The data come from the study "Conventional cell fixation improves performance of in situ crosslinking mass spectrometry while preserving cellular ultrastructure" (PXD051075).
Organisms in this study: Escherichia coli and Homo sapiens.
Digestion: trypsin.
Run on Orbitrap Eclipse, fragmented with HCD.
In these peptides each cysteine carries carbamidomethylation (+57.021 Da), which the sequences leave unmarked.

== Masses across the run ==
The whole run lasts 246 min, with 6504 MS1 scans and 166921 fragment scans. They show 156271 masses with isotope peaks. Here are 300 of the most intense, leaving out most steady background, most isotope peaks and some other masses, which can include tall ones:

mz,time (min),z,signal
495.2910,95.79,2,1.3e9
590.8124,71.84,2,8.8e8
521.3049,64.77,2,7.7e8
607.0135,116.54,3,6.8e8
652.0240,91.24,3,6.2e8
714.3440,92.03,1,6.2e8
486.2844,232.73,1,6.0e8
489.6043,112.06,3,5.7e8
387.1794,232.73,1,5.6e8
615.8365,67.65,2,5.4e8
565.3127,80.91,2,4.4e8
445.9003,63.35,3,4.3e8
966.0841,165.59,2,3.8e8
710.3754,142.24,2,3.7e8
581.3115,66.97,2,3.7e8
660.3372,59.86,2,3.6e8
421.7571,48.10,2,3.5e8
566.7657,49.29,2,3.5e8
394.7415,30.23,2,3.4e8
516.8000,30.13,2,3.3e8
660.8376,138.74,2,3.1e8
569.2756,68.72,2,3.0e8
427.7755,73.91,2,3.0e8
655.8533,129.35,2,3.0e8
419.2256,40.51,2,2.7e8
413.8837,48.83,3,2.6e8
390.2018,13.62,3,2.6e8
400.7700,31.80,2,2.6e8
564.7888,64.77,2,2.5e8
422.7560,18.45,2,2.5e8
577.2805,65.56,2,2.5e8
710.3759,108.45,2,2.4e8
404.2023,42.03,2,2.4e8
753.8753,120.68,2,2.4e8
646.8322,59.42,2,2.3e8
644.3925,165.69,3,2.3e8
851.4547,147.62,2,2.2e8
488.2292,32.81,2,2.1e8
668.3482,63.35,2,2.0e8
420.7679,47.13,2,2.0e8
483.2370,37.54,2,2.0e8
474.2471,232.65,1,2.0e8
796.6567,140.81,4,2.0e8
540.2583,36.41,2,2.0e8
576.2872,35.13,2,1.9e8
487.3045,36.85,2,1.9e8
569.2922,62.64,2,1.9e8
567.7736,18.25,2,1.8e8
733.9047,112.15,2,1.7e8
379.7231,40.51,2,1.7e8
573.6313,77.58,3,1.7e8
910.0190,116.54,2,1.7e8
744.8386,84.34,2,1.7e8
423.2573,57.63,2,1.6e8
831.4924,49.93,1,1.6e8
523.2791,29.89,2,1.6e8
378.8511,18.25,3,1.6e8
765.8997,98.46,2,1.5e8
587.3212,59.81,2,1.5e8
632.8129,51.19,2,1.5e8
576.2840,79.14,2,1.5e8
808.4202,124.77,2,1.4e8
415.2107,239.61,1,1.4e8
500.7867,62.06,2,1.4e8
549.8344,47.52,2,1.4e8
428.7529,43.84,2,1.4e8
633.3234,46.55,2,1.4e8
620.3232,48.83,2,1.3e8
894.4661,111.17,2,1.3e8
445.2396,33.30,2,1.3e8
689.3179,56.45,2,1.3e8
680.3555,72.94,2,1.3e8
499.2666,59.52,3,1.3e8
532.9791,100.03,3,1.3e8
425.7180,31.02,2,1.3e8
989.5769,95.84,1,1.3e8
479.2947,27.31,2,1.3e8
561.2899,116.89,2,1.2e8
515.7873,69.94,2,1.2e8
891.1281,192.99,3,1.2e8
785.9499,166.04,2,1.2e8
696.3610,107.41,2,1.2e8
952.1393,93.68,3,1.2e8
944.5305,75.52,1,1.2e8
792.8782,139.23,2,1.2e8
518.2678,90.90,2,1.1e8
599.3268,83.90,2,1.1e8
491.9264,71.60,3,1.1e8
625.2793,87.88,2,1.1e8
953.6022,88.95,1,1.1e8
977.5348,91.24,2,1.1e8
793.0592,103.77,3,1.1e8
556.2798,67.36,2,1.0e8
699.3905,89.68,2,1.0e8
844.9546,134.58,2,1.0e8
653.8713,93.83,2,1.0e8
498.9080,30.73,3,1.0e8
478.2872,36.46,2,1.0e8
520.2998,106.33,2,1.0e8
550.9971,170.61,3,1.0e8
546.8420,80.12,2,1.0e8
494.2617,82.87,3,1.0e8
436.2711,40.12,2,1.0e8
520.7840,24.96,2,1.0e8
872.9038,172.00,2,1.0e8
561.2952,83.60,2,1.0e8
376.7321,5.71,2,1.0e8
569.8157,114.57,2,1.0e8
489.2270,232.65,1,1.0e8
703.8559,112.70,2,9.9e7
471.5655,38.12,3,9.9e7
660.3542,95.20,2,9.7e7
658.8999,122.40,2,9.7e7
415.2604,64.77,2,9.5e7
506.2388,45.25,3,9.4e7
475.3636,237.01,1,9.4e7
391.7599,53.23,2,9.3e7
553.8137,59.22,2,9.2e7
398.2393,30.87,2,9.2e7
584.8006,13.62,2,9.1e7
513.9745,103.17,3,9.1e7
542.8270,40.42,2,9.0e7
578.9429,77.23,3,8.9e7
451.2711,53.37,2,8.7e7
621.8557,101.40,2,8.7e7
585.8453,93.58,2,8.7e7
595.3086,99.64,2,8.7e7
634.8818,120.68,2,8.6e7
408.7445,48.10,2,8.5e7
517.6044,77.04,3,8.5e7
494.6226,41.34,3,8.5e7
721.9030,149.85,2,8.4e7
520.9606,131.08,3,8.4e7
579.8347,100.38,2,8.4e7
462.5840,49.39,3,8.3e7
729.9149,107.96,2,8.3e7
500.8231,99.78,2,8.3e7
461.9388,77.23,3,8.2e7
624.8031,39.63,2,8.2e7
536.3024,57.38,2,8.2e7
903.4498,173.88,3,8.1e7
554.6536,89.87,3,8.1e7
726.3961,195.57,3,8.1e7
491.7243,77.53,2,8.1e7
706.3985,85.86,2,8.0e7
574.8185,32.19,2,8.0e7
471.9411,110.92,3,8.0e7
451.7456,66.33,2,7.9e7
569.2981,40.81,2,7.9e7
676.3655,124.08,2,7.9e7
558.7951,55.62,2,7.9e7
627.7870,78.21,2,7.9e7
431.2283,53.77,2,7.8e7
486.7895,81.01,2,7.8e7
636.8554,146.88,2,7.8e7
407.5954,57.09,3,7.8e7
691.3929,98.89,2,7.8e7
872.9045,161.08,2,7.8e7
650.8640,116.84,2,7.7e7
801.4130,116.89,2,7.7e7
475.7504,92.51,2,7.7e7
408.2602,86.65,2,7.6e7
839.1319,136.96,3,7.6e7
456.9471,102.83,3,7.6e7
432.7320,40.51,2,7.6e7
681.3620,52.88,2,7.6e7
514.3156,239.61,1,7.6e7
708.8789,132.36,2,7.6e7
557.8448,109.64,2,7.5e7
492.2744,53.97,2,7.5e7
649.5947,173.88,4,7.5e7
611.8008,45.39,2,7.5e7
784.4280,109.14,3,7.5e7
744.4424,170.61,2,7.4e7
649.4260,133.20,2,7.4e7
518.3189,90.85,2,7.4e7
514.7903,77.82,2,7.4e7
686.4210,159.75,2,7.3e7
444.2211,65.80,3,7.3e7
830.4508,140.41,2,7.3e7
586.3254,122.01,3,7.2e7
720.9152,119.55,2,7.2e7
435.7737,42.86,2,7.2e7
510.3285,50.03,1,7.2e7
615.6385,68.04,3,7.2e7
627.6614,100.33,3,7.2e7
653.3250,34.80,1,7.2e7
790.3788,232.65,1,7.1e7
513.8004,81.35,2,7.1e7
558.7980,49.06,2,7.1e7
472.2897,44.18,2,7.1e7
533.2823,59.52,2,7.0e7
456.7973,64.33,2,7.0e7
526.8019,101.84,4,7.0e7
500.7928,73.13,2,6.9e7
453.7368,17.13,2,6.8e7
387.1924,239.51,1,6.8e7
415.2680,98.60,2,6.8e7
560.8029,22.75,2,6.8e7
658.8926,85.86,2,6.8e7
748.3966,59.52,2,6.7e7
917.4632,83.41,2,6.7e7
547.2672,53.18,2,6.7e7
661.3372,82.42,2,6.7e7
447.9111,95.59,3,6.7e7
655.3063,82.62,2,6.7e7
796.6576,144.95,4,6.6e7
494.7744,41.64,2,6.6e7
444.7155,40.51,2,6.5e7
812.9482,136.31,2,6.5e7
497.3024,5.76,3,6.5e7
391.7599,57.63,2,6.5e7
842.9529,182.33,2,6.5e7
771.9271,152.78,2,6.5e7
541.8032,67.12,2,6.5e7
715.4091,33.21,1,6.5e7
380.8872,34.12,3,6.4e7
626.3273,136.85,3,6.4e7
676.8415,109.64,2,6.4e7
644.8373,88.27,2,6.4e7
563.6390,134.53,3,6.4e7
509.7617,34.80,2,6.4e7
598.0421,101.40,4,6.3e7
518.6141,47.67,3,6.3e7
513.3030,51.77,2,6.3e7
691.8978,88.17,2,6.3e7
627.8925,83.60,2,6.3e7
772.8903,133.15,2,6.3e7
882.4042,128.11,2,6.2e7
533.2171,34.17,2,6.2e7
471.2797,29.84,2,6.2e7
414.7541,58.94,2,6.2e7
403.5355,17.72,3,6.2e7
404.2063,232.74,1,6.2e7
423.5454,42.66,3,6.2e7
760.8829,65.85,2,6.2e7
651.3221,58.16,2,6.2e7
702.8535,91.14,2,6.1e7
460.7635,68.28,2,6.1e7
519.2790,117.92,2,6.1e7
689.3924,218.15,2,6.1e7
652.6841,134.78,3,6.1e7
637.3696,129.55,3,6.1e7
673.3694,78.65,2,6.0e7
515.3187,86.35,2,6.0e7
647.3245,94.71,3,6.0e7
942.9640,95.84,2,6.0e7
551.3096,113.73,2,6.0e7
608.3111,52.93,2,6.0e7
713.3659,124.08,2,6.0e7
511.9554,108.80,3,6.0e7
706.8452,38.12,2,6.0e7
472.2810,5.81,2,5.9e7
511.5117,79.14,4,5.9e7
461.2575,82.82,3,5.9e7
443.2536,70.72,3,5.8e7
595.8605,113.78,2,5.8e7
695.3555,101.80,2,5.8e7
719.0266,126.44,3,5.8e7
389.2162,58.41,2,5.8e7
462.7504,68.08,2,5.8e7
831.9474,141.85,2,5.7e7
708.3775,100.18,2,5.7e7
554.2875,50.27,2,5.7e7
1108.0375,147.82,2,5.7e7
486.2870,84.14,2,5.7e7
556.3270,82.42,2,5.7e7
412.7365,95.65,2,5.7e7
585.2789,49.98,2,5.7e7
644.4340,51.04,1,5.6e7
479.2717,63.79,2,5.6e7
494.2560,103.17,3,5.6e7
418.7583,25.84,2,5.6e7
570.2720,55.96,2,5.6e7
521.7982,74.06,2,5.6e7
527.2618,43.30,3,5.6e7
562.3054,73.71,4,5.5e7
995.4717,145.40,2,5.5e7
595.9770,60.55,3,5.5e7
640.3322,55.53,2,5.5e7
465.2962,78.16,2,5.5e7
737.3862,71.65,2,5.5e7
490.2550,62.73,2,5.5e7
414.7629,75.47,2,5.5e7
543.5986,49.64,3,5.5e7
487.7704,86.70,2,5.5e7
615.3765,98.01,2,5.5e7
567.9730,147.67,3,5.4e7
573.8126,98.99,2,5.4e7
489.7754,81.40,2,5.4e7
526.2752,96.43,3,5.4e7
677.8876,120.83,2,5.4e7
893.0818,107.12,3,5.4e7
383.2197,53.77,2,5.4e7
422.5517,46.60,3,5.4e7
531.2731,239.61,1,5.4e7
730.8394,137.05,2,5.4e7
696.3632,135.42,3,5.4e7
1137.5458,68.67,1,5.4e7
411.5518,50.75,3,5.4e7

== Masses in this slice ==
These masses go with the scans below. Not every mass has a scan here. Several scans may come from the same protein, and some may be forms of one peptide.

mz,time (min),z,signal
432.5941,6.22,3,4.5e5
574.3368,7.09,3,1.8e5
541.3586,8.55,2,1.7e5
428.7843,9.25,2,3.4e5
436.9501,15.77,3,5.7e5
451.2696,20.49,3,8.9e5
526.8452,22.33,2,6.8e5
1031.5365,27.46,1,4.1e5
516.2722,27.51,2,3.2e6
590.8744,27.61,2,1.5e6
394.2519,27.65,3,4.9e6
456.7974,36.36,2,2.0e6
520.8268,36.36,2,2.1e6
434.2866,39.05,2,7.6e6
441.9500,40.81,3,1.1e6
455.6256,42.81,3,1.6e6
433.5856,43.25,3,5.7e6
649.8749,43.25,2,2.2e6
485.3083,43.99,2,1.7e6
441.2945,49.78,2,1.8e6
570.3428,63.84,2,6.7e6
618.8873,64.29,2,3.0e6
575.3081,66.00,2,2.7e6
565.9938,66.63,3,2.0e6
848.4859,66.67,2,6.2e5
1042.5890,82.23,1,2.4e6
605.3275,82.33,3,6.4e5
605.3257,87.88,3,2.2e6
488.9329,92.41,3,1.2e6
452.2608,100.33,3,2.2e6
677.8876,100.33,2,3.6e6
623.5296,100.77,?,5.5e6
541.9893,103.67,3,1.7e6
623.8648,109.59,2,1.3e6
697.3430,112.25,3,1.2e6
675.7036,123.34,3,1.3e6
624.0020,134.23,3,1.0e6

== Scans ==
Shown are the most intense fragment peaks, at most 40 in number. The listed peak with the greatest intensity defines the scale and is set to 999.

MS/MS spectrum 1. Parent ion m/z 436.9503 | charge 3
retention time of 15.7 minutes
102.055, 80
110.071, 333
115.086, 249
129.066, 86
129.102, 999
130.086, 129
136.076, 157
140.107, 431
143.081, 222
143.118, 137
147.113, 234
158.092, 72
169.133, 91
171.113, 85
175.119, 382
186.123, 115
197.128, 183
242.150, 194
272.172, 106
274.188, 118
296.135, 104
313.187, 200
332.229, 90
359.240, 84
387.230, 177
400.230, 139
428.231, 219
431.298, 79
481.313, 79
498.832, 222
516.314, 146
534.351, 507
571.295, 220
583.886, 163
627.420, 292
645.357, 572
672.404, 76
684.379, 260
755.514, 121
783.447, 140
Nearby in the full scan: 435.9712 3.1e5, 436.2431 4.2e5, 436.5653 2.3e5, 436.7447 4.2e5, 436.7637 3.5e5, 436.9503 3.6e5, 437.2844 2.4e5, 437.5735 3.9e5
Ranking: {"AAVAGK[+56.0262]KPVVGKK": "85%"}
Protein: Large ribosomal subunit protein uL4 (RPL4, P36578)
Assignments:
  115.086 a_2
  129.102 y_1-H2O
  130.086 y_1-NH3
  143.081 b_2
  147.113 y_1
  242.150 b_3
  313.187 b_4
  332.229 y_3
  431.298 y_4
  481.313 int(PVVGK)
  498.832 y_9++
  534.351 y_10++
  583.886 y_11++
  627.420 y_6
  755.514 y_7

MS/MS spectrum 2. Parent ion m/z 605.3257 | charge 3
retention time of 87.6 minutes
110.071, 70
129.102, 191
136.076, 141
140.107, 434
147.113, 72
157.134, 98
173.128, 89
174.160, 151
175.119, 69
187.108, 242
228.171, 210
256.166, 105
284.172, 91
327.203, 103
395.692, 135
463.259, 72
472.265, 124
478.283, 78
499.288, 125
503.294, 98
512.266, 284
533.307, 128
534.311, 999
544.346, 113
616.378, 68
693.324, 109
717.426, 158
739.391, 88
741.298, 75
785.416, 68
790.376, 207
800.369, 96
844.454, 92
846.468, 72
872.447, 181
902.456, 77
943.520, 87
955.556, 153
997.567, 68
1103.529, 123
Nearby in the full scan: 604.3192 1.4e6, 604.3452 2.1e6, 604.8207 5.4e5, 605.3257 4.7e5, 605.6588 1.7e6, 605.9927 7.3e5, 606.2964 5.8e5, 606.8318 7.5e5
Ranking: {"K[+56.0262]AASLK[+56.0262]SNYNLPMHK": "85%"}
Protein: Large ribosomal subunit protein uL4 (RPL4, P36578)
Assignments:
  110.071 imm. H
  129.102 y_1-H2O
  136.076 imm. Y
  147.113 y_1
  157.134 a_1
  228.171 a_2
  256.166 b_2
  284.172 y_2
  327.203 b_3
  499.288 int(LK[+56.0262]SN)
  512.266 y_4
  739.391 y_6
  902.456 y_7
  1103.529 y_9

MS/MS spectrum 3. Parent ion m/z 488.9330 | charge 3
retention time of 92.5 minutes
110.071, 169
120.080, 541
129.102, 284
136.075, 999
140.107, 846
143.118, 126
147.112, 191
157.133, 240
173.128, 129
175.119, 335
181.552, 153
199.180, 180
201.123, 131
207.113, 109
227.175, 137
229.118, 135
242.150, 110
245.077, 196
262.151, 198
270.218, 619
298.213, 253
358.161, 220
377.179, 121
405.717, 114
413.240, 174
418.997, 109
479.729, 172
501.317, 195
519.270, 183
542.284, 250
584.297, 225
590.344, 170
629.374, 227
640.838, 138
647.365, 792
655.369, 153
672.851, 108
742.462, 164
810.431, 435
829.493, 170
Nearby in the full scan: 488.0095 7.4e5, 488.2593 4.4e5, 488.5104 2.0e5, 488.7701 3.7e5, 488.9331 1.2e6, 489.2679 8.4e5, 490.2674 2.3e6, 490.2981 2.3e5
Ranking: {"K[+56.0262]LDELYGTWRK": "85%"}
Protein: Large ribosomal subunit protein uL4 (RPL4, P36578)
Assignments:
  129.102 y_1-H2O
  136.075 imm. Y
  147.112 y_1
  157.133 a_1
  201.123 int(LD-CO)
  229.118 int(LD)
  245.077 int(DE)
  270.218 a_2
  298.213 b_2
  358.161 int(LDE)
  405.717 y_6++
  413.240 b_3
  542.284 b_4
  584.297 y_9++
  590.344 y_4
  640.838 y_10++
  647.365 y_5
  655.369 b_5
  810.431 y_6

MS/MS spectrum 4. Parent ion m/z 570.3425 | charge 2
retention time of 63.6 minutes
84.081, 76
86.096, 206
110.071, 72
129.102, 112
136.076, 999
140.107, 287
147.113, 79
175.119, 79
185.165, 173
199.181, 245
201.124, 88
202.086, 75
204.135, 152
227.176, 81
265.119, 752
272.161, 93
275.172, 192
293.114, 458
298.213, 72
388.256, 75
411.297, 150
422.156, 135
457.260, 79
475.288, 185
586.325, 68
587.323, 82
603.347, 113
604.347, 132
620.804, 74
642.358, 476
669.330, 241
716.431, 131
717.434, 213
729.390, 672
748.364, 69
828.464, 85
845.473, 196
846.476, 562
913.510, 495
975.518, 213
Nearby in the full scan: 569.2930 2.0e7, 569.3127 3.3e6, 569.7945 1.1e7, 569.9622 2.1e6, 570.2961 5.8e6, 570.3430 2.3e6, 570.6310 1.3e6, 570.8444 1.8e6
Ranking: {"ILK[+56.0262]SPEIQR": "90%"}
Protein: Large ribosomal subunit protein uL4 (RPL4, P36578)
Assignments:
  86.096 imm. L/I
  175.119 y_1
  199.181 a_2
  227.176 b_2
  411.297 b_3
  457.260 y_7++
  642.358 y_5
  729.390 y_6
  913.510 y_7

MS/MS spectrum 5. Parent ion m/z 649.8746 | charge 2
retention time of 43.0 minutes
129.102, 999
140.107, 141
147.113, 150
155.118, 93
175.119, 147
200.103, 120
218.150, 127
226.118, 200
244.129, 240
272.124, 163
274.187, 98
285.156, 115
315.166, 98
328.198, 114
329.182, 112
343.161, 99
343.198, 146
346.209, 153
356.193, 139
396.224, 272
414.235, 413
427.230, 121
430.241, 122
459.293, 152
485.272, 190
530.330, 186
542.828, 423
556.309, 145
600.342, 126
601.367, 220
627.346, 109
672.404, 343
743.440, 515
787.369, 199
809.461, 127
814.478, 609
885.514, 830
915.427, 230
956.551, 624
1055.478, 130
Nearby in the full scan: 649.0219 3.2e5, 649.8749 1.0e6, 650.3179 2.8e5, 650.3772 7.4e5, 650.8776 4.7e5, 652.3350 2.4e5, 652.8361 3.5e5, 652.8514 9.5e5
Ranking: {"VDKAAAAAAALQAK": "99%"}
Protein: Large ribosomal subunit protein uL4 (RPL4, P36578)
Assignments:
  129.102 y_1-H2O
  147.113 y_1
  200.103 int(QA)
  218.150 y_2
  244.129 int(DK)
  285.156 int(AAAA)
  315.166 int(DKA)
  328.198 y_3-H2O
  329.182 y_3-NH3
  343.198 b_3
  346.209 y_3
  396.224 b_4-H2O
  414.235 b_4
  459.293 y_4
  485.272 b_5
  530.330 y_5
  542.828 y_12++
  556.309 b_6
  600.342 y_13++
  601.367 y_6
  627.346 b_7
  672.404 y_7
  743.440 y_8
  814.478 y_9
  885.514 y_10
  956.551 y_11
Likely also present: GVDLQENNPASR/2 at m/z 650.32, with y_1 175.119, b_3 272.124, y_4 430.241, y_7 787.369, y_8 915.427

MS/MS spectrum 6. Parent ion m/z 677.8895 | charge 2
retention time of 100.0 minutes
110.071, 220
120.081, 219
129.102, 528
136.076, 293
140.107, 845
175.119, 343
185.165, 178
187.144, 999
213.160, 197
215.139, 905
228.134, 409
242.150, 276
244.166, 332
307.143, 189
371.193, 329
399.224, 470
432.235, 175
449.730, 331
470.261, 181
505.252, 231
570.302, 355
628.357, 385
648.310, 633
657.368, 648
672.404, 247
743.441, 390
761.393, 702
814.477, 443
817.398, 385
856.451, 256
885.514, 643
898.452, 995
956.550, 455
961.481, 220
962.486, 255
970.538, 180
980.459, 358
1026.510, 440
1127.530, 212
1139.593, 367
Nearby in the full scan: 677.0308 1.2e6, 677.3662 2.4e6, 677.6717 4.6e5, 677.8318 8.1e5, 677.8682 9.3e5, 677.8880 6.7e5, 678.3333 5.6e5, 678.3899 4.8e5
Ranking: {"VDK[+56.0262]AAAAAAALQAK": "40%"}
Protein: Large ribosomal subunit protein uL4 (RPL4, P36578), if the peptide is right
Assignments:
  129.102 y_1-H2O
  399.224 b_3
  470.261 b_4
  628.357 y_13++
  672.404 y_7
  743.441 y_8
  814.477 y_9
  885.514 y_10
  956.550 y_11

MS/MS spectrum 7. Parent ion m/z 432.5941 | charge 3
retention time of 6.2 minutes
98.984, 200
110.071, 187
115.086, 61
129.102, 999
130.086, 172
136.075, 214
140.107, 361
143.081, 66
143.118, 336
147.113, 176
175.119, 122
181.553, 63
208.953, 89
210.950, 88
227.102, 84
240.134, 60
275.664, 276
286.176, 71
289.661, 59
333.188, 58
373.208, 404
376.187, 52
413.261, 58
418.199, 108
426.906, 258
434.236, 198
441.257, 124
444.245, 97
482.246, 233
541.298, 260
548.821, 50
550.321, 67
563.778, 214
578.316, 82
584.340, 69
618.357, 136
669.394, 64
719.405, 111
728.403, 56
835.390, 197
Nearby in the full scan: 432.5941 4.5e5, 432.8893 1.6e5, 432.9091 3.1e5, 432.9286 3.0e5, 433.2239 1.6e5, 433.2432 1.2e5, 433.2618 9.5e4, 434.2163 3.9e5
Ranking: {"KAAATK[+56.0262]KPAPEK": "75%", "KAAATKK[+56.0262]PAPEK": "5%"}
Same sequence; the site is what is uncertain.
Protein: Large ribosomal subunit protein uL4 (RPL4, P36578), if the peptide is right
Assignments (top candidate):
  129.102 y_1-H2O
  130.086 y_1-NH3
  147.113 y_1
  373.208 y_3
  444.245 y_4
  541.298 y_5
  548.821 y_10++
  584.340 y_11++
  669.394 y_6

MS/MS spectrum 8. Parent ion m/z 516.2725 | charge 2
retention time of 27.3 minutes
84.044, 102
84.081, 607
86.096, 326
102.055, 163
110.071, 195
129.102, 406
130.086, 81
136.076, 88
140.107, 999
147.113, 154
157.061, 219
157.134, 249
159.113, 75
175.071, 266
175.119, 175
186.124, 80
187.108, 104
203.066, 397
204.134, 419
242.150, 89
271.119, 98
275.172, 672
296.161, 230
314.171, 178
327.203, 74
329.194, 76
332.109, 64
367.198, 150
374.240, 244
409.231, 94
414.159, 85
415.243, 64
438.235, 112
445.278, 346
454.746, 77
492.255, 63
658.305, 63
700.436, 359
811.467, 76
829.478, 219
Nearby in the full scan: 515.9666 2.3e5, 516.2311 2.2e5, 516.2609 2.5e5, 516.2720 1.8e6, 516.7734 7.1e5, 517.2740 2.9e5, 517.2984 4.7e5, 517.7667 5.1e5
Ranking: {"SDEK[+56.0262]AAVAGK": "85%"}
Protein: Large ribosomal subunit protein uL4 (RPL4, P36578)
Assignments:
  84.044 imm. E-H2O
  84.081 imm. K-NH3
  102.055 imm. E
  129.102 y_1-H2O
  130.086 y_1-NH3
  147.113 y_1
  175.071 a_2
  186.124 y_2-H2O
  187.108 y_2-NH3
  203.066 b_2
  204.134 y_2
  242.150 int(AAV)
  275.172 y_3
  296.161 int(EK[+56.0262]-H2O)
  314.171 int(EK[+56.0262])
  327.203 int(K[+56.0262]AA)
  332.109 b_3
  374.240 y_4
  415.243 y_8++
  445.278 y_5
  658.305 b_6
  700.436 y_7
  811.467 y_8-H2O
  829.478 y_8

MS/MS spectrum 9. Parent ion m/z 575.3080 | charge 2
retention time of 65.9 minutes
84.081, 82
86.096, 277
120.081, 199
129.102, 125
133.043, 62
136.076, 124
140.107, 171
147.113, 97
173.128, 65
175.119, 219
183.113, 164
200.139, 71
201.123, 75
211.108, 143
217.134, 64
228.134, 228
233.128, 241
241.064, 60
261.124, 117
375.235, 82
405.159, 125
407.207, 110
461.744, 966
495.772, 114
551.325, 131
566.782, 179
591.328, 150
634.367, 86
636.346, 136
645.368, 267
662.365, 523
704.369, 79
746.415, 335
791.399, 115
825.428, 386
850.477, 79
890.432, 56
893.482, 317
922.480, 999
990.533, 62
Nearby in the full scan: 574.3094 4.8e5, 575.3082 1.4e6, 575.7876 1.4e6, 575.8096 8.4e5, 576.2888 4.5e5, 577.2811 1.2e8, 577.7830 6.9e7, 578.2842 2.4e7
Ranking: {"LNPYAK[+56.0262]TMR": "90%"}
Protein: Large ribosomal subunit protein uL4 (RPL4, P36578)
Assignments:
  86.096 imm. L/I
  136.076 imm. Y
  175.119 y_1
  200.139 a_2
  211.108 b_2-NH3
  228.134 b_2
  233.128 int(PY-CO)
  261.124 int(PY)
  407.207 y_3
  461.744 y_7++
  591.328 y_4
  662.365 y_5
  825.428 y_6
  922.480 y_7

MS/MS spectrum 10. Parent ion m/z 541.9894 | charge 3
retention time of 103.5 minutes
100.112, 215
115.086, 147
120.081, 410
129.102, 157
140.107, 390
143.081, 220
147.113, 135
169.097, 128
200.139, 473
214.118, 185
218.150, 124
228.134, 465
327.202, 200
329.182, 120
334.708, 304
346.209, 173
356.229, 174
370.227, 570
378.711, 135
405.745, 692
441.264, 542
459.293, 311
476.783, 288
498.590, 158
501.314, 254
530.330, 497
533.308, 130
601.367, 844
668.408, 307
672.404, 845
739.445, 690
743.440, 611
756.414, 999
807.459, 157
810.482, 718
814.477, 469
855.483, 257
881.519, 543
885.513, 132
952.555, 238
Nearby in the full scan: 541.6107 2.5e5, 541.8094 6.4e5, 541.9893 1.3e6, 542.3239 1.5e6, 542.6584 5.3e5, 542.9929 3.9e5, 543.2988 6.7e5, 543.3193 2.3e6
Compared with scan 5, the neutral mass is about 325.21 Da heavier. Shared peaks include scan 5's y_3, y_4, y_5, y_6, y_7, y_8, y_9 and y_10. Shifted by that mass: that scan's b_3 to 668.408 (b_5 here), b_4 to 739.445 (b_6 here), b_5 to 810.482 (b_7 here), b_6 to 881.519 (b_8 here), b_7 to 952.555 (b_9 here).
Ranking: {"LRVDK[+56.0262]AAAAAAALQAK": "90%"}
Protein: Large ribosomal subunit protein uL4 (RPL4, P36578)
Assignments:
  115.086 int(AA-CO)
  129.102 y_1-H2O
  143.081 int(AA)
  147.113 y_1
  200.139 y_2-H2O
  214.118 int(AAA)
  218.150 y_2
  327.202 int(K[+56.0262]AA)
  329.182 y_3-NH3
  334.708 b_5++
  346.209 y_3
  370.227 b_6++
  405.745 b_7++
  441.264 b_8++
  459.293 y_4
  476.783 b_9++
  530.330 y_5
  601.367 y_6
  668.408 b_5
  672.404 y_7
  739.445 b_6
  743.440 y_8
  810.482 b_7
  814.477 y_9
  881.519 b_8
  885.513 y_10
  952.555 b_9

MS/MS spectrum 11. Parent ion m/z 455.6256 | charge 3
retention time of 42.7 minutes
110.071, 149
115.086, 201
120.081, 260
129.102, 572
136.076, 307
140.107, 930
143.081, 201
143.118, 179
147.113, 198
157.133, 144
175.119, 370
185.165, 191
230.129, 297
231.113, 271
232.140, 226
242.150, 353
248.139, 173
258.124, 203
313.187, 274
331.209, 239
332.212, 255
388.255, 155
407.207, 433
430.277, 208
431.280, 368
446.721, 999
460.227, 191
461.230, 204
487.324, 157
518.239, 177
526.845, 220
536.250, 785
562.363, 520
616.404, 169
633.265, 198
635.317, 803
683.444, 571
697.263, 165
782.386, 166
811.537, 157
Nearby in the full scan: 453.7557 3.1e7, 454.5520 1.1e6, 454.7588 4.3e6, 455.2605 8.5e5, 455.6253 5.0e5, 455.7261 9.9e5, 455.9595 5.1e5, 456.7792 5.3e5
Against scan 1, the neutral mass is about 56.03 Da heavier. The peaks in common include scan 1's b_2, b_3, b_4 and y_1. Moved by the same mass, divided by the ion's charge: scan 1's y_3 to 388.255, y_4 to 487.324, y_6 to 683.444, y_7 to 811.537, y_9++ to 526.845.
Ranking: {"AAVAGK[+56.0262]KPVVGK[+56.0262]K": "80%", "AAVAGKK[+56.0262]PVVGK[+56.0262]K": "5%"}
Same sequence; the site is what is uncertain.
Protein: Large ribosomal subunit protein uL4 (RPL4, P36578)
Assignments (top candidate):
  115.086 a_2
  129.102 y_1-H2O
  143.081 b_2
  147.113 y_1
  242.150 b_3
  313.187 b_4
  388.255 y_3
  487.324 y_4
  526.845 y_9++
  562.363 y_10++
  683.444 y_6
  811.537 y_7

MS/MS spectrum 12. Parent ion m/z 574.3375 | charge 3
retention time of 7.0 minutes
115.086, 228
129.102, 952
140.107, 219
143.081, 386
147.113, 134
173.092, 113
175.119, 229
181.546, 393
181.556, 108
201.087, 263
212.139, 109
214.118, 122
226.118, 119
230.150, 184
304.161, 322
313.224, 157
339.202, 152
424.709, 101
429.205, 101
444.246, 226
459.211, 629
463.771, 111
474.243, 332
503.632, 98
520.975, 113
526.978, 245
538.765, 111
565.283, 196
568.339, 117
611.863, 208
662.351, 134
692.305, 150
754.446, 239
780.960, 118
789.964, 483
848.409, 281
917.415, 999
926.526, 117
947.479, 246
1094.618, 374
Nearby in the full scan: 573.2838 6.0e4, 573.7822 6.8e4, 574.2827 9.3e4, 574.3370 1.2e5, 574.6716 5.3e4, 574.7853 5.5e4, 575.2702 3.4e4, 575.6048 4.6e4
Ranking: {"AAATK[+56.0262]KPAPEKKPAEK": "40%"}
Protein: Large ribosomal subunit protein uL4 (RPL4, P36578), if the peptide is right
Assignments:
  115.086 a_2
  129.102 y_1-H2O
  143.081 b_2
  147.113 y_1
  214.118 b_3
  444.246 y_4
  463.771 y_8++
  526.978 y_14+++
  568.339 p-H2O+++
  611.863 y_11++
  754.446 y_13++
  780.960 y_14-H2O++
  789.964 y_14++
  926.526 y_8
  1094.618 y_10

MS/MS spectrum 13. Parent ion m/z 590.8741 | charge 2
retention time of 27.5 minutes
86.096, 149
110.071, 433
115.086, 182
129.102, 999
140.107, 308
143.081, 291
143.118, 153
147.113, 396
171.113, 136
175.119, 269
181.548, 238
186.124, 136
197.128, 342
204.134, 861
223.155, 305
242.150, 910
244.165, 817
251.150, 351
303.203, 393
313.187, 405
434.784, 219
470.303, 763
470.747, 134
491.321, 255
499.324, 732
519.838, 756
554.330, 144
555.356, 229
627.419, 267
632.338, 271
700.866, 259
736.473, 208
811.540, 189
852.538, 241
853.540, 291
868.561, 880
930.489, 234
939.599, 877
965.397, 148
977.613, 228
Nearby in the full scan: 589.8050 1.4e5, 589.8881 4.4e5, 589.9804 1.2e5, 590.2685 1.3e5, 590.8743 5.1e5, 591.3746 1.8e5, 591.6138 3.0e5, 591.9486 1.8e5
Compared with scan 1, the neutral mass is about 128.10 Da lighter. Recurring here: scan 1's b_2, b_3, b_4 and y_1. Shifted by that mass, divided by the ion's charge: that scan's y_3 to 204.134 (y_2 here), y_4 to 303.203 (y_3 here), y_6 to 499.324 (y_5 here), y_7 to 627.419 (y_6 here), y_9++ to 434.784 (y_8++ here).
Ranking: {"AAVAGK[+56.0262]KPVVGK": "90%"}
Protein: Large ribosomal subunit protein uL4 (RPL4, P36578)
Assignments:
  115.086 a_2
  129.102 y_1-H2O
  143.081 b_2
  143.118 int(AV-CO)
  147.113 y_1
  171.113 int(AV)
  186.124 y_2-H2O
  197.128 int(PV)
  204.134 y_2
  242.150 b_3
  303.203 y_3
  313.187 b_4
  434.784 y_8++
  470.303 y_9++
  499.324 y_5
  519.838 y_10++
  554.330 b_6
  555.356 y_11++
  627.419 y_6
  811.540 y_7
  868.561 y_8
  939.599 y_9
  977.613 b_10

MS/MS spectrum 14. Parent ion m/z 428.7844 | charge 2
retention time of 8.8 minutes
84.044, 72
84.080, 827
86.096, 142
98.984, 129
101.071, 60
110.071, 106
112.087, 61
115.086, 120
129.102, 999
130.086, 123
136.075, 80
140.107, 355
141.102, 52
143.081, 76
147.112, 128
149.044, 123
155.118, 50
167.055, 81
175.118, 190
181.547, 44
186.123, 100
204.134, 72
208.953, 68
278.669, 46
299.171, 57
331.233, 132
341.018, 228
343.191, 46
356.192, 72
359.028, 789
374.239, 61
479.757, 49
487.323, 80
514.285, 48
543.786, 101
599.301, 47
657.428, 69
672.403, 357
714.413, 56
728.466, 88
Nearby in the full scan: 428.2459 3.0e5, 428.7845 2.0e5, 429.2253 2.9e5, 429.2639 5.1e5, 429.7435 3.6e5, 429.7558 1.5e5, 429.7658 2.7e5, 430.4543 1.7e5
Ranking: {"KAAVGVK[+56.0262]K": "40%"}
Protein: Large ribosomal subunit protein uL4 (RPL4, P36578), if the peptide is right
Assignments:
  84.080 imm. K-NH3
  129.102 y_1-H2O
  130.086 y_1-NH3
  147.112 y_1
  331.233 y_2
  487.323 y_4
  657.428 y_6
  728.466 y_7

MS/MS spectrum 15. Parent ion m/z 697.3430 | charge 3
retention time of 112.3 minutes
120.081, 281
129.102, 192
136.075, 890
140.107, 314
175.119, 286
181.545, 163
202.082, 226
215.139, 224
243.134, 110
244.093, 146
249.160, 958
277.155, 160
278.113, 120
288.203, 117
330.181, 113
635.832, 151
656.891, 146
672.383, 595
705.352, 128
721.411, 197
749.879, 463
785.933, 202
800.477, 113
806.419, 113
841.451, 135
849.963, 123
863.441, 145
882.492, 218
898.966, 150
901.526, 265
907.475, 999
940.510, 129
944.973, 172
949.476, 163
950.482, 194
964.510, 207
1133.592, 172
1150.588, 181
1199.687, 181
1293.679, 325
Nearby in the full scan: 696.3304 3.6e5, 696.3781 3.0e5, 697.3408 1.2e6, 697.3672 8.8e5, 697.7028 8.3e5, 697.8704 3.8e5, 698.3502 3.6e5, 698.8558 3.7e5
Ranking: {"SNYNLPMHK[+56.0262]MINTDLSR": "90%"}
Protein: Large ribosomal subunit protein uL4 (RPL4, P36578)
Assignments:
  136.075 imm. Y
  175.119 y_1
  202.082 b_2
  635.832 y_10++
  705.352 y_6
  749.879 y_12++
  806.419 y_13++
  863.441 y_14++
  944.973 y_15++
  949.476 y_8
  950.482 y_8 isotope
  1133.592 y_9

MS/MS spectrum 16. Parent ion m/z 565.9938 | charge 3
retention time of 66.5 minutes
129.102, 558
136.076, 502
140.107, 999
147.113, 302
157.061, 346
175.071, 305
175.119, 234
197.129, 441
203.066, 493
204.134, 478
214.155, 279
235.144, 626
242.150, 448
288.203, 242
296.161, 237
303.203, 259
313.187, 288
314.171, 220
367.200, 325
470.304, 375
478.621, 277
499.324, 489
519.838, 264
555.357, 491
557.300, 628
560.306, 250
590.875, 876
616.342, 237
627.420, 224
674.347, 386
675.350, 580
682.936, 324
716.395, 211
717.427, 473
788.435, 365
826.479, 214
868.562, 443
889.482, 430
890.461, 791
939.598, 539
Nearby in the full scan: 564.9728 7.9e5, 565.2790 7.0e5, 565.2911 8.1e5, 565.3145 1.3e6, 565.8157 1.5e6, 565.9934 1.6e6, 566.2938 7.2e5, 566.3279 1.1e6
Relative to scan 13, the neutral mass is about 515.23 Da heavier. The peaks in common include scan 13's y_3, y_5, y_6, y_8, y_9, y_9++, y_10++ and y_11++.
Ranking: {"SDEK[+56.0262]AAVAGK[+56.0262]KPVVGK": "85%"}
Protein: Large ribosomal subunit protein uL4 (RPL4, P36578)
Assignments:
  129.102 y_1-H2O
  147.113 y_1
  175.071 a_2
  203.066 b_2
  204.134 y_2
  242.150 int(AAV)
  303.203 y_3
  313.187 int(AGK[+56.0262])
  470.304 y_9++
  499.324 y_5
  519.838 y_10++
  555.357 y_11++
  590.875 y_12++
  627.420 y_6
  682.936 y_13++
  868.562 y_8
  939.598 y_9

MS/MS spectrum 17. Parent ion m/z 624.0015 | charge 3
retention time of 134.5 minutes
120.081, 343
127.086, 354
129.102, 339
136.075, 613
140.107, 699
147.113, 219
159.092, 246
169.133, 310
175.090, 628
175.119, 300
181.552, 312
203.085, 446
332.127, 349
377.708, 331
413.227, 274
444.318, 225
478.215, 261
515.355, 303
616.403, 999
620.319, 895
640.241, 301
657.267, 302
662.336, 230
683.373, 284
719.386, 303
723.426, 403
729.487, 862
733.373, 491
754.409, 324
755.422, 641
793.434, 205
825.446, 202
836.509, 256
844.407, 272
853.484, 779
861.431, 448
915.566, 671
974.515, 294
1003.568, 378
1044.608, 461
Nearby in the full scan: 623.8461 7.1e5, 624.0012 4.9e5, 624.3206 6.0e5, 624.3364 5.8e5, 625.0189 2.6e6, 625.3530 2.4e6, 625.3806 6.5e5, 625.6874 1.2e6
Ranking: {"VDK[+56.0262]AAAAAAALQAK[+56.0262]SDEK": "80%"}
Protein: Large ribosomal subunit protein uL4 (RPL4, P36578), if the peptide is right
Assignments:
  129.102 y_1-H2O
  147.113 y_1
  377.708 b_8++
  413.227 b_9++
  478.215 y_4
  662.336 y_5
  683.373 b_7
  733.373 y_6
  754.409 b_8
  825.446 b_9
  844.407 y_7-NH3
  861.431 y_7
  974.515 y_8

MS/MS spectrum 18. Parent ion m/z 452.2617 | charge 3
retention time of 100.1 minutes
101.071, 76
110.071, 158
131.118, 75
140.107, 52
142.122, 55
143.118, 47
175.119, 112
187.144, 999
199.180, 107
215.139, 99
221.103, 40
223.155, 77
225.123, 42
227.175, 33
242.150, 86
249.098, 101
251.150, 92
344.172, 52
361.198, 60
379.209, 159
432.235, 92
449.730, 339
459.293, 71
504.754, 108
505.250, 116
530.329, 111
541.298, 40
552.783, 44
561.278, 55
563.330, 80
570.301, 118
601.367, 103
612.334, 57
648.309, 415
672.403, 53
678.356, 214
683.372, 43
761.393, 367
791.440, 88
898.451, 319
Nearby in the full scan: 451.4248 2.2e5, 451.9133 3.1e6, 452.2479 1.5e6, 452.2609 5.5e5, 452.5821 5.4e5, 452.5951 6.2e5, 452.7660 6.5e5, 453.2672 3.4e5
Ranking: {"VDK[+56.0262]AAAAAAALQAK": "35%"}
Protein: Large ribosomal subunit protein uL4 (RPL4, P36578), if the peptide is right
Assignments:
  101.071 imm. Q
  459.293 y_4
  530.329 y_5
  541.298 b_5
  601.367 y_6
  612.334 b_6
  672.403 y_7
  683.372 b_7

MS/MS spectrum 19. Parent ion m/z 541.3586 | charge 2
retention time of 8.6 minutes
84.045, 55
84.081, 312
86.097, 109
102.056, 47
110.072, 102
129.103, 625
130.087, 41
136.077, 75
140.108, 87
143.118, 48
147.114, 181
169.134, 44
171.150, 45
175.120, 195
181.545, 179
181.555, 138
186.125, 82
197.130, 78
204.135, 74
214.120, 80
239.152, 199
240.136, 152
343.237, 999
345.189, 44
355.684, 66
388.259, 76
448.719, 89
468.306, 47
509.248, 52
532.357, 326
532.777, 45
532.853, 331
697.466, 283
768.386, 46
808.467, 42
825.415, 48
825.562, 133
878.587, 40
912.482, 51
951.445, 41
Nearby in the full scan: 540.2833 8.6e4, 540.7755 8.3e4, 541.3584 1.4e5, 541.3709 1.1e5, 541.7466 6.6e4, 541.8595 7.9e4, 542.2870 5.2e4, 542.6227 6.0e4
Ranking: {"KQKK[+56.0262]PLVGK": "70%"}
Protein: Large ribosomal subunit protein uL4 (RPL4, P36578), if the peptide is right
Assignments:
  84.045 imm. Q-NH3
  84.081 imm. K-NH3
  86.097 imm. L/I
  129.103 y_1-H2O
  130.087 y_1-NH3
  147.114 y_1
  186.125 y_2-H2O
  204.135 y_2
  239.152 b_2-H2O
  240.136 b_2-NH3
  468.306 b_8++
  532.357 p-H2O++
  532.853 p-NH3++
  697.466 y_6
  825.562 y_7
  878.587 b_7

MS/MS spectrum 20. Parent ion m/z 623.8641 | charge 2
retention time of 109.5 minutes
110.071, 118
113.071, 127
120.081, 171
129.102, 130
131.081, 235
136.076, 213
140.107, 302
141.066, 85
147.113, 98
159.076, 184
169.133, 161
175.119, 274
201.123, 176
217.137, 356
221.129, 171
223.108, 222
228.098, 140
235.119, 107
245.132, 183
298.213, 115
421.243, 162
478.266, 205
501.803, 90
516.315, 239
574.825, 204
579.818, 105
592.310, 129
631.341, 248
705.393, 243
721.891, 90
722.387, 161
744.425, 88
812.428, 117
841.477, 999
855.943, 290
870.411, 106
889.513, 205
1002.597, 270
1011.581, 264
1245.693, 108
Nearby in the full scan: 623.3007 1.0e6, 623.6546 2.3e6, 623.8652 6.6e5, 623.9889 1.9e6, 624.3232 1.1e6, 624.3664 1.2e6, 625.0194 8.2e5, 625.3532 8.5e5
Ranking: {"IMLK[+56.0262]LNPYAK": "90%"}
Protein: Large ribosomal subunit protein uL4 (RPL4, P36578)
Assignments:
  129.102 y_1-H2O
  136.076 imm. Y
  147.113 y_1
  201.123 y_2-NH3
  217.137 a_2
  245.132 b_2
  478.266 y_4
  501.803 y_8++
  592.310 y_5
  705.393 y_6
  889.513 y_7
  1002.597 y_8

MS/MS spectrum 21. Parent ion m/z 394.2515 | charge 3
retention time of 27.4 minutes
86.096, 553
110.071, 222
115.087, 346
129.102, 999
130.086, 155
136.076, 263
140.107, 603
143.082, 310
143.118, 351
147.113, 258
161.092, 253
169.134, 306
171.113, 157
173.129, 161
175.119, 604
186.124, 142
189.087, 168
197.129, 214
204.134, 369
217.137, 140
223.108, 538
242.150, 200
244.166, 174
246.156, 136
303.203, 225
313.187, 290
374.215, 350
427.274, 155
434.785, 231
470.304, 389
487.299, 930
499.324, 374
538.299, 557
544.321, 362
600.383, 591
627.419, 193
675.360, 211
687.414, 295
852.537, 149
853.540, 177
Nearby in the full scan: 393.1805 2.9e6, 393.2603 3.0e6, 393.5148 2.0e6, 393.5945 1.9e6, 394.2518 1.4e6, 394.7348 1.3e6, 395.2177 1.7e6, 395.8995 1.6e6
The same neutral mass as scan 13, in a different charge state and at about the same time. The peaks in common include scan 13's b_4, y_1, y_2, y_3, y_5, y_6, y_8++ and y_9++.
Ranking: {"AAVAGK[+56.0262]KPVVGK": "85%"}
Protein: Large ribosomal subunit protein uL4 (RPL4, P36578)
Assignments:
  115.087 a_2
  129.102 y_1-H2O
  130.086 y_1-NH3
  143.082 b_2
  147.113 y_1
  186.124 y_2-H2O
  204.134 y_2
  242.150 b_3
  303.203 y_3
  313.187 b_4
  434.785 y_8++
  470.304 y_9++
  499.324 y_5
  627.419 y_6

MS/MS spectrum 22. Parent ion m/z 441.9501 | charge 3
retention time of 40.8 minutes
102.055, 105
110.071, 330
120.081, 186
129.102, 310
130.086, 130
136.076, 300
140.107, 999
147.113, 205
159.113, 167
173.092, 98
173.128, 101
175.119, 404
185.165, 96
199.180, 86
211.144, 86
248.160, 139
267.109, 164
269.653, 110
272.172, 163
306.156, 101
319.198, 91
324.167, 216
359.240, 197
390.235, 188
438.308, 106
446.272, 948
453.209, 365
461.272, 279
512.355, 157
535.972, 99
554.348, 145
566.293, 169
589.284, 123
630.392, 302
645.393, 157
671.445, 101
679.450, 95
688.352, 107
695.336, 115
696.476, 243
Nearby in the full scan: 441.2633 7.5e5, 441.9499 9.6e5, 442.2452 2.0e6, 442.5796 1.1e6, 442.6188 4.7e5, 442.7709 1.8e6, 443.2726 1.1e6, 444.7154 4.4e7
Ranking: {"KPLVGK[+56.0262]K[+56.0262]AAATK": "90%"}
Protein: Large ribosomal subunit protein uL4 (RPL4, P36578)
Assignments:
  129.102 y_1-H2O
  130.086 y_1-NH3
  147.113 y_1
  211.144 b_4-NH3++
  248.160 y_2
  319.198 y_3
  390.235 y_4
  438.308 b_4
  461.272 y_5
  645.393 y_6
  679.450 b_6

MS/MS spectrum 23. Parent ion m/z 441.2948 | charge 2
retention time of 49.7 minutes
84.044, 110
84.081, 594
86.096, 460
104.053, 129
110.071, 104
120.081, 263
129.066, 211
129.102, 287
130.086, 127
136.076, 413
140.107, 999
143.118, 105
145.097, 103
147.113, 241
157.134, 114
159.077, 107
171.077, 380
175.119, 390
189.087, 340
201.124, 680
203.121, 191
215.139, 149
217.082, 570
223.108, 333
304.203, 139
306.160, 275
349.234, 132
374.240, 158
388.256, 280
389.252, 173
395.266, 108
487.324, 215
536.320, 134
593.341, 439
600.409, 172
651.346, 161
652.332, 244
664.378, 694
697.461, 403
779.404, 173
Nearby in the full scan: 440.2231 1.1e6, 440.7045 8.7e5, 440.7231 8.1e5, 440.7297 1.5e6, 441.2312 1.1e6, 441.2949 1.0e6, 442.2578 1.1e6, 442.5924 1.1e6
Ranking: {"K[+56.0262]PLVGK[+56.0262]K": "75%", "[+56.0262]-KPLVGK[+56.0262]K": "15%"}
Same sequence; the site is what is uncertain.
Protein: Large ribosomal subunit protein uL4 (RPL4, P36578)
Assignments (top candidate):
  84.081 imm. K-NH3
  86.096 imm. L/I
  129.102 y_1-H2O
  130.086 y_1-NH3
  147.113 y_1
  157.134 a_1
  349.234 y_6++
  388.256 y_3
  395.266 b_3
  487.324 y_4
  600.409 y_5
  697.461 y_6

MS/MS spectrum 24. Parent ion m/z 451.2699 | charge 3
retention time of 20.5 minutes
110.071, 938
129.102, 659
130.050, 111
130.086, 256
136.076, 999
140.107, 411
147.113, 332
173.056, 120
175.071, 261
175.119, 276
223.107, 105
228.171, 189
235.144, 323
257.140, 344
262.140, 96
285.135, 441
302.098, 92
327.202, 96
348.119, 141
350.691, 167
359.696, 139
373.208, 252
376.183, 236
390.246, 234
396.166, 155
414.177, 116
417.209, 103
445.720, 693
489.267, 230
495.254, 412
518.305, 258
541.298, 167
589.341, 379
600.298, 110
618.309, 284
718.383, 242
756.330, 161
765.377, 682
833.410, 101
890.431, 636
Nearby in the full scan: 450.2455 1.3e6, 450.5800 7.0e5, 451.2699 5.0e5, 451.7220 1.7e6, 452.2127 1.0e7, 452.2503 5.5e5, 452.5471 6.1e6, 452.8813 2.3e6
Ranking: {"K[+56.0262]AAATKK[+56.0262]PAPEK": "20%", "K[+56.0262]AAATK[+56.0262]KPAPEK": "20%"}
Same sequence; the site is what is uncertain.
Protein: Large ribosomal subunit protein uL4 (RPL4, P36578), if the peptide is right
Assignments (top candidate):
  129.102 y_1-H2O
  130.086 y_1-NH3
  147.113 y_1
  228.171 a_2
  327.202 b_3
  373.208 y_3
  541.298 y_5

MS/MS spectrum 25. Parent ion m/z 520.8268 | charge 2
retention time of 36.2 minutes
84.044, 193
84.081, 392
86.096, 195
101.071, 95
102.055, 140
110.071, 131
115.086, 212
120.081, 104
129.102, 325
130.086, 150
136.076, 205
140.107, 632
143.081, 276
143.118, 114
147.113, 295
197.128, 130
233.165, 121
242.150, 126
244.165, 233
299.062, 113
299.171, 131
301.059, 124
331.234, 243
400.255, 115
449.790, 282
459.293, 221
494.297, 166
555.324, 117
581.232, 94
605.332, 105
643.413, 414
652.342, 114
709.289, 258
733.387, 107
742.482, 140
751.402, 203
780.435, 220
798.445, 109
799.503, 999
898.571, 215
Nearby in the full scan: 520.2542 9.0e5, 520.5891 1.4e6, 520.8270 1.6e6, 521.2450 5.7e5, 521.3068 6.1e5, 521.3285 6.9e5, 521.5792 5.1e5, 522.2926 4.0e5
Ranking: {"AAVGVK[+56.0262]K[+56.0262]QK": "90%"}
Protein: Large ribosomal subunit protein uL4 (RPL4, P36578)
Assignments:
  84.044 imm. Q-NH3
  84.081 imm. K-NH3
  101.071 imm. Q
  115.086 a_2
  129.102 y_1-H2O
  130.086 y_1-NH3
  143.081 b_2
  147.113 y_1
  242.150 b_3
  299.171 b_4
  400.255 y_6++
  449.790 y_7++
  459.293 y_3
  643.413 y_4
  742.482 y_5
  799.503 y_6
  898.571 y_7

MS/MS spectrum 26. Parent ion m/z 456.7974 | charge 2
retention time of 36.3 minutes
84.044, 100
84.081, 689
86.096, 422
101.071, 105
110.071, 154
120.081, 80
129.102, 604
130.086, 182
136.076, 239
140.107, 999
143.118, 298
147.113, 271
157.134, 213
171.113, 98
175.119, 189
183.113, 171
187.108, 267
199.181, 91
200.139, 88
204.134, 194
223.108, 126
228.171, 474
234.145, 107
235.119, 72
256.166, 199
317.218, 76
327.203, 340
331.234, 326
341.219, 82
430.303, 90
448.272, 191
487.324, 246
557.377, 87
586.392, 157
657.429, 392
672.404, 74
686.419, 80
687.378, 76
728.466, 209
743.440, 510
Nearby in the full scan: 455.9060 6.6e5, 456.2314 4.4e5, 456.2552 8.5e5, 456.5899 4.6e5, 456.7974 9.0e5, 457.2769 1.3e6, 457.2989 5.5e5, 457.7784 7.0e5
Ranking: {"K[+56.0262]AAVGVK[+56.0262]K": "85%"}
Protein: Large ribosomal subunit protein uL4 (RPL4, P36578)
Assignments:
  84.081 imm. K-NH3
  129.102 y_1-H2O
  130.086 y_1-NH3
  147.113 y_1
  157.134 a_1
  228.171 a_2
  256.166 b_2
  327.203 b_3
  331.234 y_2
  341.219 int(GVK[+56.0262])
  430.303 y_3
  487.324 y_4
  586.392 y_5
  657.429 y_6
  728.466 y_7

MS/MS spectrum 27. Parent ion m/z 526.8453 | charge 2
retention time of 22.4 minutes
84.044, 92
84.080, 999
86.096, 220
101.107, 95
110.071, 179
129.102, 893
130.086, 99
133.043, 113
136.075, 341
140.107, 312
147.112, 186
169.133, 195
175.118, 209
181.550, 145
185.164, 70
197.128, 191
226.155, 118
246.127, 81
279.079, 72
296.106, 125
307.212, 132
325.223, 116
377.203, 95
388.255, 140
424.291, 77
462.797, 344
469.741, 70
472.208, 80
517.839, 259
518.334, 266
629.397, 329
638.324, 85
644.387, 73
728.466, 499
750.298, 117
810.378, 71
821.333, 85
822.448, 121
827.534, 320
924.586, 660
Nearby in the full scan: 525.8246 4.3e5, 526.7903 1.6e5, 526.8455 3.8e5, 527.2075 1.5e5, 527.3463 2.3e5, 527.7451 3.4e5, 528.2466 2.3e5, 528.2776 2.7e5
Ranking: {"KPVVGK[+56.0262]K[+56.0262]GK": "85%"}
Protein: Large ribosomal subunit protein uL4 (RPL4, P36578)
Assignments:
  84.080 imm. K-NH3
  101.107 a_1
  129.102 y_1-H2O
  130.086 y_1-NH3
  147.112 y_1
  169.133 int(PV-CO)
  197.128 int(PV)
  226.155 b_2
  307.212 b_3-H2O
  325.223 b_3
  388.255 y_3
  424.291 b_4
  462.797 y_8++
  517.839 p-H2O++
  518.334 p-NH3++
  629.397 y_5
  728.466 y_6
  827.534 y_7
  924.586 y_8

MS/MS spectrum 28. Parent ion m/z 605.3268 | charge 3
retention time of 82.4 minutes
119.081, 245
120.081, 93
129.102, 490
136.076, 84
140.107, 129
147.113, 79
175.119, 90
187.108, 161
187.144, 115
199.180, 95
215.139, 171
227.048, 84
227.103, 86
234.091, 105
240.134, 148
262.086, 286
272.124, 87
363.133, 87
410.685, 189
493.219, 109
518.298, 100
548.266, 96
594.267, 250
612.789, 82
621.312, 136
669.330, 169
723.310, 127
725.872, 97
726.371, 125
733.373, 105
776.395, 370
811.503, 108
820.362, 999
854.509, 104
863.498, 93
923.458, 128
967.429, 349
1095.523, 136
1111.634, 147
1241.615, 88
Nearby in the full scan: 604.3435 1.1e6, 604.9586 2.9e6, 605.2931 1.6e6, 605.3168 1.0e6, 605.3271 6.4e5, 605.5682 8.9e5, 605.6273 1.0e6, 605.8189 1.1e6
Ranking: unknown

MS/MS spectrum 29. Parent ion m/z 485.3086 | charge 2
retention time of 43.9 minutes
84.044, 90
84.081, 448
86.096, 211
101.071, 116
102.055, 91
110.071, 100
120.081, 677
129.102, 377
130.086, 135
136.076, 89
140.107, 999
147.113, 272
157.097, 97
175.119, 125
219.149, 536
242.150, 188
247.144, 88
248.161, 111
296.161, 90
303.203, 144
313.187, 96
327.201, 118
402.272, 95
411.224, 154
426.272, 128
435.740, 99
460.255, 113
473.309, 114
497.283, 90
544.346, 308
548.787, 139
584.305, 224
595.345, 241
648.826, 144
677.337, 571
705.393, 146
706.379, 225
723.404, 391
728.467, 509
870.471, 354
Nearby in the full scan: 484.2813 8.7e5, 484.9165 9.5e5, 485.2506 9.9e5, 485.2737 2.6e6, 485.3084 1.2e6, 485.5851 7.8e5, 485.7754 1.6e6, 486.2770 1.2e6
Ranking: {"GK[+56.0262]K[+56.0262]AAVGVK": "90%"}
Protein: Large ribosomal subunit protein uL4 (RPL4, P36578)
Assignments:
  84.081 imm. K-NH3
  129.102 y_1-H2O
  130.086 y_1-NH3
  147.113 y_1
  242.150 b_2
  303.203 y_3
  327.201 int(K[+56.0262]AA)
  402.272 y_4
  426.272 b_3
  473.309 y_5
  544.346 y_6
  728.467 y_7

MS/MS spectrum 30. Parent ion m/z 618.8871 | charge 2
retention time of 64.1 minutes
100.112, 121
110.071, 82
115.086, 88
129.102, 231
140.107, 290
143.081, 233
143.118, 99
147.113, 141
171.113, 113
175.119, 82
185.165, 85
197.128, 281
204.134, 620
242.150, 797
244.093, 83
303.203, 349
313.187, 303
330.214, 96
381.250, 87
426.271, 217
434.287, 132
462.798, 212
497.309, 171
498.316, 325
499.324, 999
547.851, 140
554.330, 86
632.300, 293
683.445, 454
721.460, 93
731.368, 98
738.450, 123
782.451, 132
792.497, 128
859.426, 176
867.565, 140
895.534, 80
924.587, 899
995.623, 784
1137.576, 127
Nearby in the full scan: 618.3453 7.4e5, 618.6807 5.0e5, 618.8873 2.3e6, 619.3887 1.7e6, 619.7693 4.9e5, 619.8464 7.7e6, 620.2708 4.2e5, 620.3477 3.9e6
Compared with scan 13, the neutral mass is about 56.03 Da heavier. Shared peaks include that scan's b_2, b_3, b_4, b_6, y_1, y_2, y_3 and y_5. Moved by the same mass, divided by the ion's charge: that scan's y_6 to 683.445, y_7 to 867.565, y_8 to 924.587, y_8++ to 462.798, y_9 to 995.623.
Ranking: {"AAVAGK[+56.0262]K[+56.0262]PVVGK": "90%"}
Protein: Large ribosomal subunit protein uL4 (RPL4, P36578)
Assignments:
  115.086 a_2
  129.102 y_1-H2O
  143.081 b_2
  143.118 int(AV-CO)
  147.113 y_1
  171.113 int(AV)
  197.128 int(PV)
  204.134 y_2
  242.150 b_3
  303.203 y_3
  313.187 b_4
  381.250 int(K[+56.0262]PV)
  426.271 int(GK[+56.0262]K[+56.0262])
  434.287 y_7++
  462.798 y_8++
  497.309 int(AGK[+56.0262]K[+56.0262])
  498.316 y_9++
  499.324 y_5
  547.851 y_10++
  554.330 b_6
  683.445 y_6
  738.450 b_7
  867.565 y_7
  924.587 y_8
  995.623 y_9

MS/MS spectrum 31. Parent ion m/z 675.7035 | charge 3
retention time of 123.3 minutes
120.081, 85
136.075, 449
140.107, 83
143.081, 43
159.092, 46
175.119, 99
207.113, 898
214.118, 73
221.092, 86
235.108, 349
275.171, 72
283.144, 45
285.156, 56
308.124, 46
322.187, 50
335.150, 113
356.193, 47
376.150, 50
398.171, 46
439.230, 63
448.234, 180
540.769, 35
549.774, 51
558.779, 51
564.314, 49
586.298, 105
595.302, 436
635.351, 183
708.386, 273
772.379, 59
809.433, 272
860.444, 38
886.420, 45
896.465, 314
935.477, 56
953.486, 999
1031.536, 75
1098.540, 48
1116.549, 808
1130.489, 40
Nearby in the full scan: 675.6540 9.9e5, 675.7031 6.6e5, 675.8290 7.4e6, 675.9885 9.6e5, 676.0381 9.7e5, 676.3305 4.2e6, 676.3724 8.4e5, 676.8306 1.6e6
Ranking: no reliable match

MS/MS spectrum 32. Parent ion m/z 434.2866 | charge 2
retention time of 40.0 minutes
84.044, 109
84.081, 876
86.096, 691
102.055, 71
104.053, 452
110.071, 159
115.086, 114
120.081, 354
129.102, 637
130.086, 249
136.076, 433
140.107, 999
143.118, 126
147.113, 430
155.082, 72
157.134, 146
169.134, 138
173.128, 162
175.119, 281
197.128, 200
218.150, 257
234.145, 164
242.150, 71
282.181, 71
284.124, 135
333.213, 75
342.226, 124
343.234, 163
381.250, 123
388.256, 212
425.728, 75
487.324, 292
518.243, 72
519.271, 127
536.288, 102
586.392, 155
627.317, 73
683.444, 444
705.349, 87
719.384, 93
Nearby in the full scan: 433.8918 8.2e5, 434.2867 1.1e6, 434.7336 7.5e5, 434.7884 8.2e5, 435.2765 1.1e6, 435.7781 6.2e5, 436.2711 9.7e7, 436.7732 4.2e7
Ranking: {"K[+56.0262]PVVGK[+56.0262]K": "75%", "[+56.0262]-KPVVGK[+56.0262]K": "15%"}
Same sequence; the site is what is uncertain.
Protein: Large ribosomal subunit protein uL4 (RPL4, P36578)
Assignments (top candidate):
  84.081 imm. K-NH3
  129.102 y_1-H2O
  130.086 y_1-NH3
  147.113 y_1
  157.134 a_1
  282.181 b_2
  342.226 y_6++
  381.250 b_3
  388.256 y_3
  487.324 y_4
  586.392 y_5
  683.444 y_6

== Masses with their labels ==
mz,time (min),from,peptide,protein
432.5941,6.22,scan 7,KAAATK[+56.0262]KPAPEK (uncertain),"RPL4, if the peptide is right"
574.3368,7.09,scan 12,AAATK[+56.0262]KPAPEKKPAEK (only a guess),"RPL4, if the peptide is right"
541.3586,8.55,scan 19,KQKK[+56.0262]PLVGK (uncertain),"RPL4, if the peptide is right"
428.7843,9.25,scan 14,KAAVGVK[+56.0262]K (only a guess),"RPL4, if the peptide is right"
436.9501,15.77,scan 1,AAVAGK[+56.0262]KPVVGKK,RPL4
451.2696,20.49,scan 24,K[+56.0262]AAATKK[+56.0262]PAPEK (only a guess),"RPL4, if the peptide is right"
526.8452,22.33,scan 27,KPVVGK[+56.0262]K[+56.0262]GK,RPL4
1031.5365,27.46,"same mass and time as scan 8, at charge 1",SDEK[+56.0262]AAVAGK,RPL4
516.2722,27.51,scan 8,SDEK[+56.0262]AAVAGK,RPL4
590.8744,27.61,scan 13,AAVAGK[+56.0262]KPVVGK,RPL4
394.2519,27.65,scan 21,AAVAGK[+56.0262]KPVVGK,RPL4
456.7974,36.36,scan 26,K[+56.0262]AAVGVK[+56.0262]K,RPL4
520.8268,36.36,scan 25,AAVGVK[+56.0262]K[+56.0262]QK,RPL4
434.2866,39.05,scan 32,K[+56.0262]PVVGK[+56.0262]K (site uncertain),RPL4
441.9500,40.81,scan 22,KPLVGK[+56.0262]K[+56.0262]AAATK,RPL4
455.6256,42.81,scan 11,AAVAGK[+56.0262]KPVVGK[+56.0262]K (site uncertain),RPL4
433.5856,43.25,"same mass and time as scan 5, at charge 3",VDKAAAAAAALQAK,RPL4
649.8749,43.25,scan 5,VDKAAAAAAALQAK,RPL4
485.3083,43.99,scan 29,GK[+56.0262]K[+56.0262]AAVGVK,RPL4
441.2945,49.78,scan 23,K[+56.0262]PLVGK[+56.0262]K (site uncertain),RPL4
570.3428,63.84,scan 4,ILK[+56.0262]SPEIQR,RPL4
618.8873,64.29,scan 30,AAVAGK[+56.0262]K[+56.0262]PVVGK,RPL4
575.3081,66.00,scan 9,LNPYAK[+56.0262]TMR,RPL4
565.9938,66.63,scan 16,SDEK[+56.0262]AAVAGK[+56.0262]KPVVGK,RPL4
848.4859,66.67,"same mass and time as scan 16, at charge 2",SDEK[+56.0262]AAVAGK[+56.0262]KPVVGK,RPL4
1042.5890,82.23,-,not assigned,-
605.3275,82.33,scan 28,not assigned,-
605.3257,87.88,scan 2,K[+56.0262]AASLK[+56.0262]SNYNLPMHK,RPL4
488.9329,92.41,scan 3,K[+56.0262]LDELYGTWRK,RPL4
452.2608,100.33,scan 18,VDK[+56.0262]AAAAAAALQAK (only a guess),"RPL4, if the peptide is right"
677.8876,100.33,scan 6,VDK[+56.0262]AAAAAAALQAK (only a guess),"RPL4, if the peptide is right"
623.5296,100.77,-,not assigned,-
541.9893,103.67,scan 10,LRVDK[+56.0262]AAAAAAALQAK,RPL4
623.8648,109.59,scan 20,IMLK[+56.0262]LNPYAK,RPL4
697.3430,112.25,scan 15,SNYNLPMHK[+56.0262]MINTDLSR,RPL4
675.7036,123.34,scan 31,not assigned,-
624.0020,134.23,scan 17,VDK[+56.0262]AAAAAAALQAK[+56.0262]SDEK (uncertain),"RPL4, if the peptide is right"

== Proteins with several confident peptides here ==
- Scans 1, 2, 3, 4, 5, 8, 9, 10, 11, 13, 15, 16, 20, 21, 22, 23, 25, 26, 27, 29, 30 and 32: 19 peptides of Large ribosomal subunit protein uL4 (RPL4, P36578). These scans cover residues 259-300, 324-336 and 349-405 of its 427 residues. Scans 6, 7, 12, 14, 17, 18, 19 and 24 may belong here too.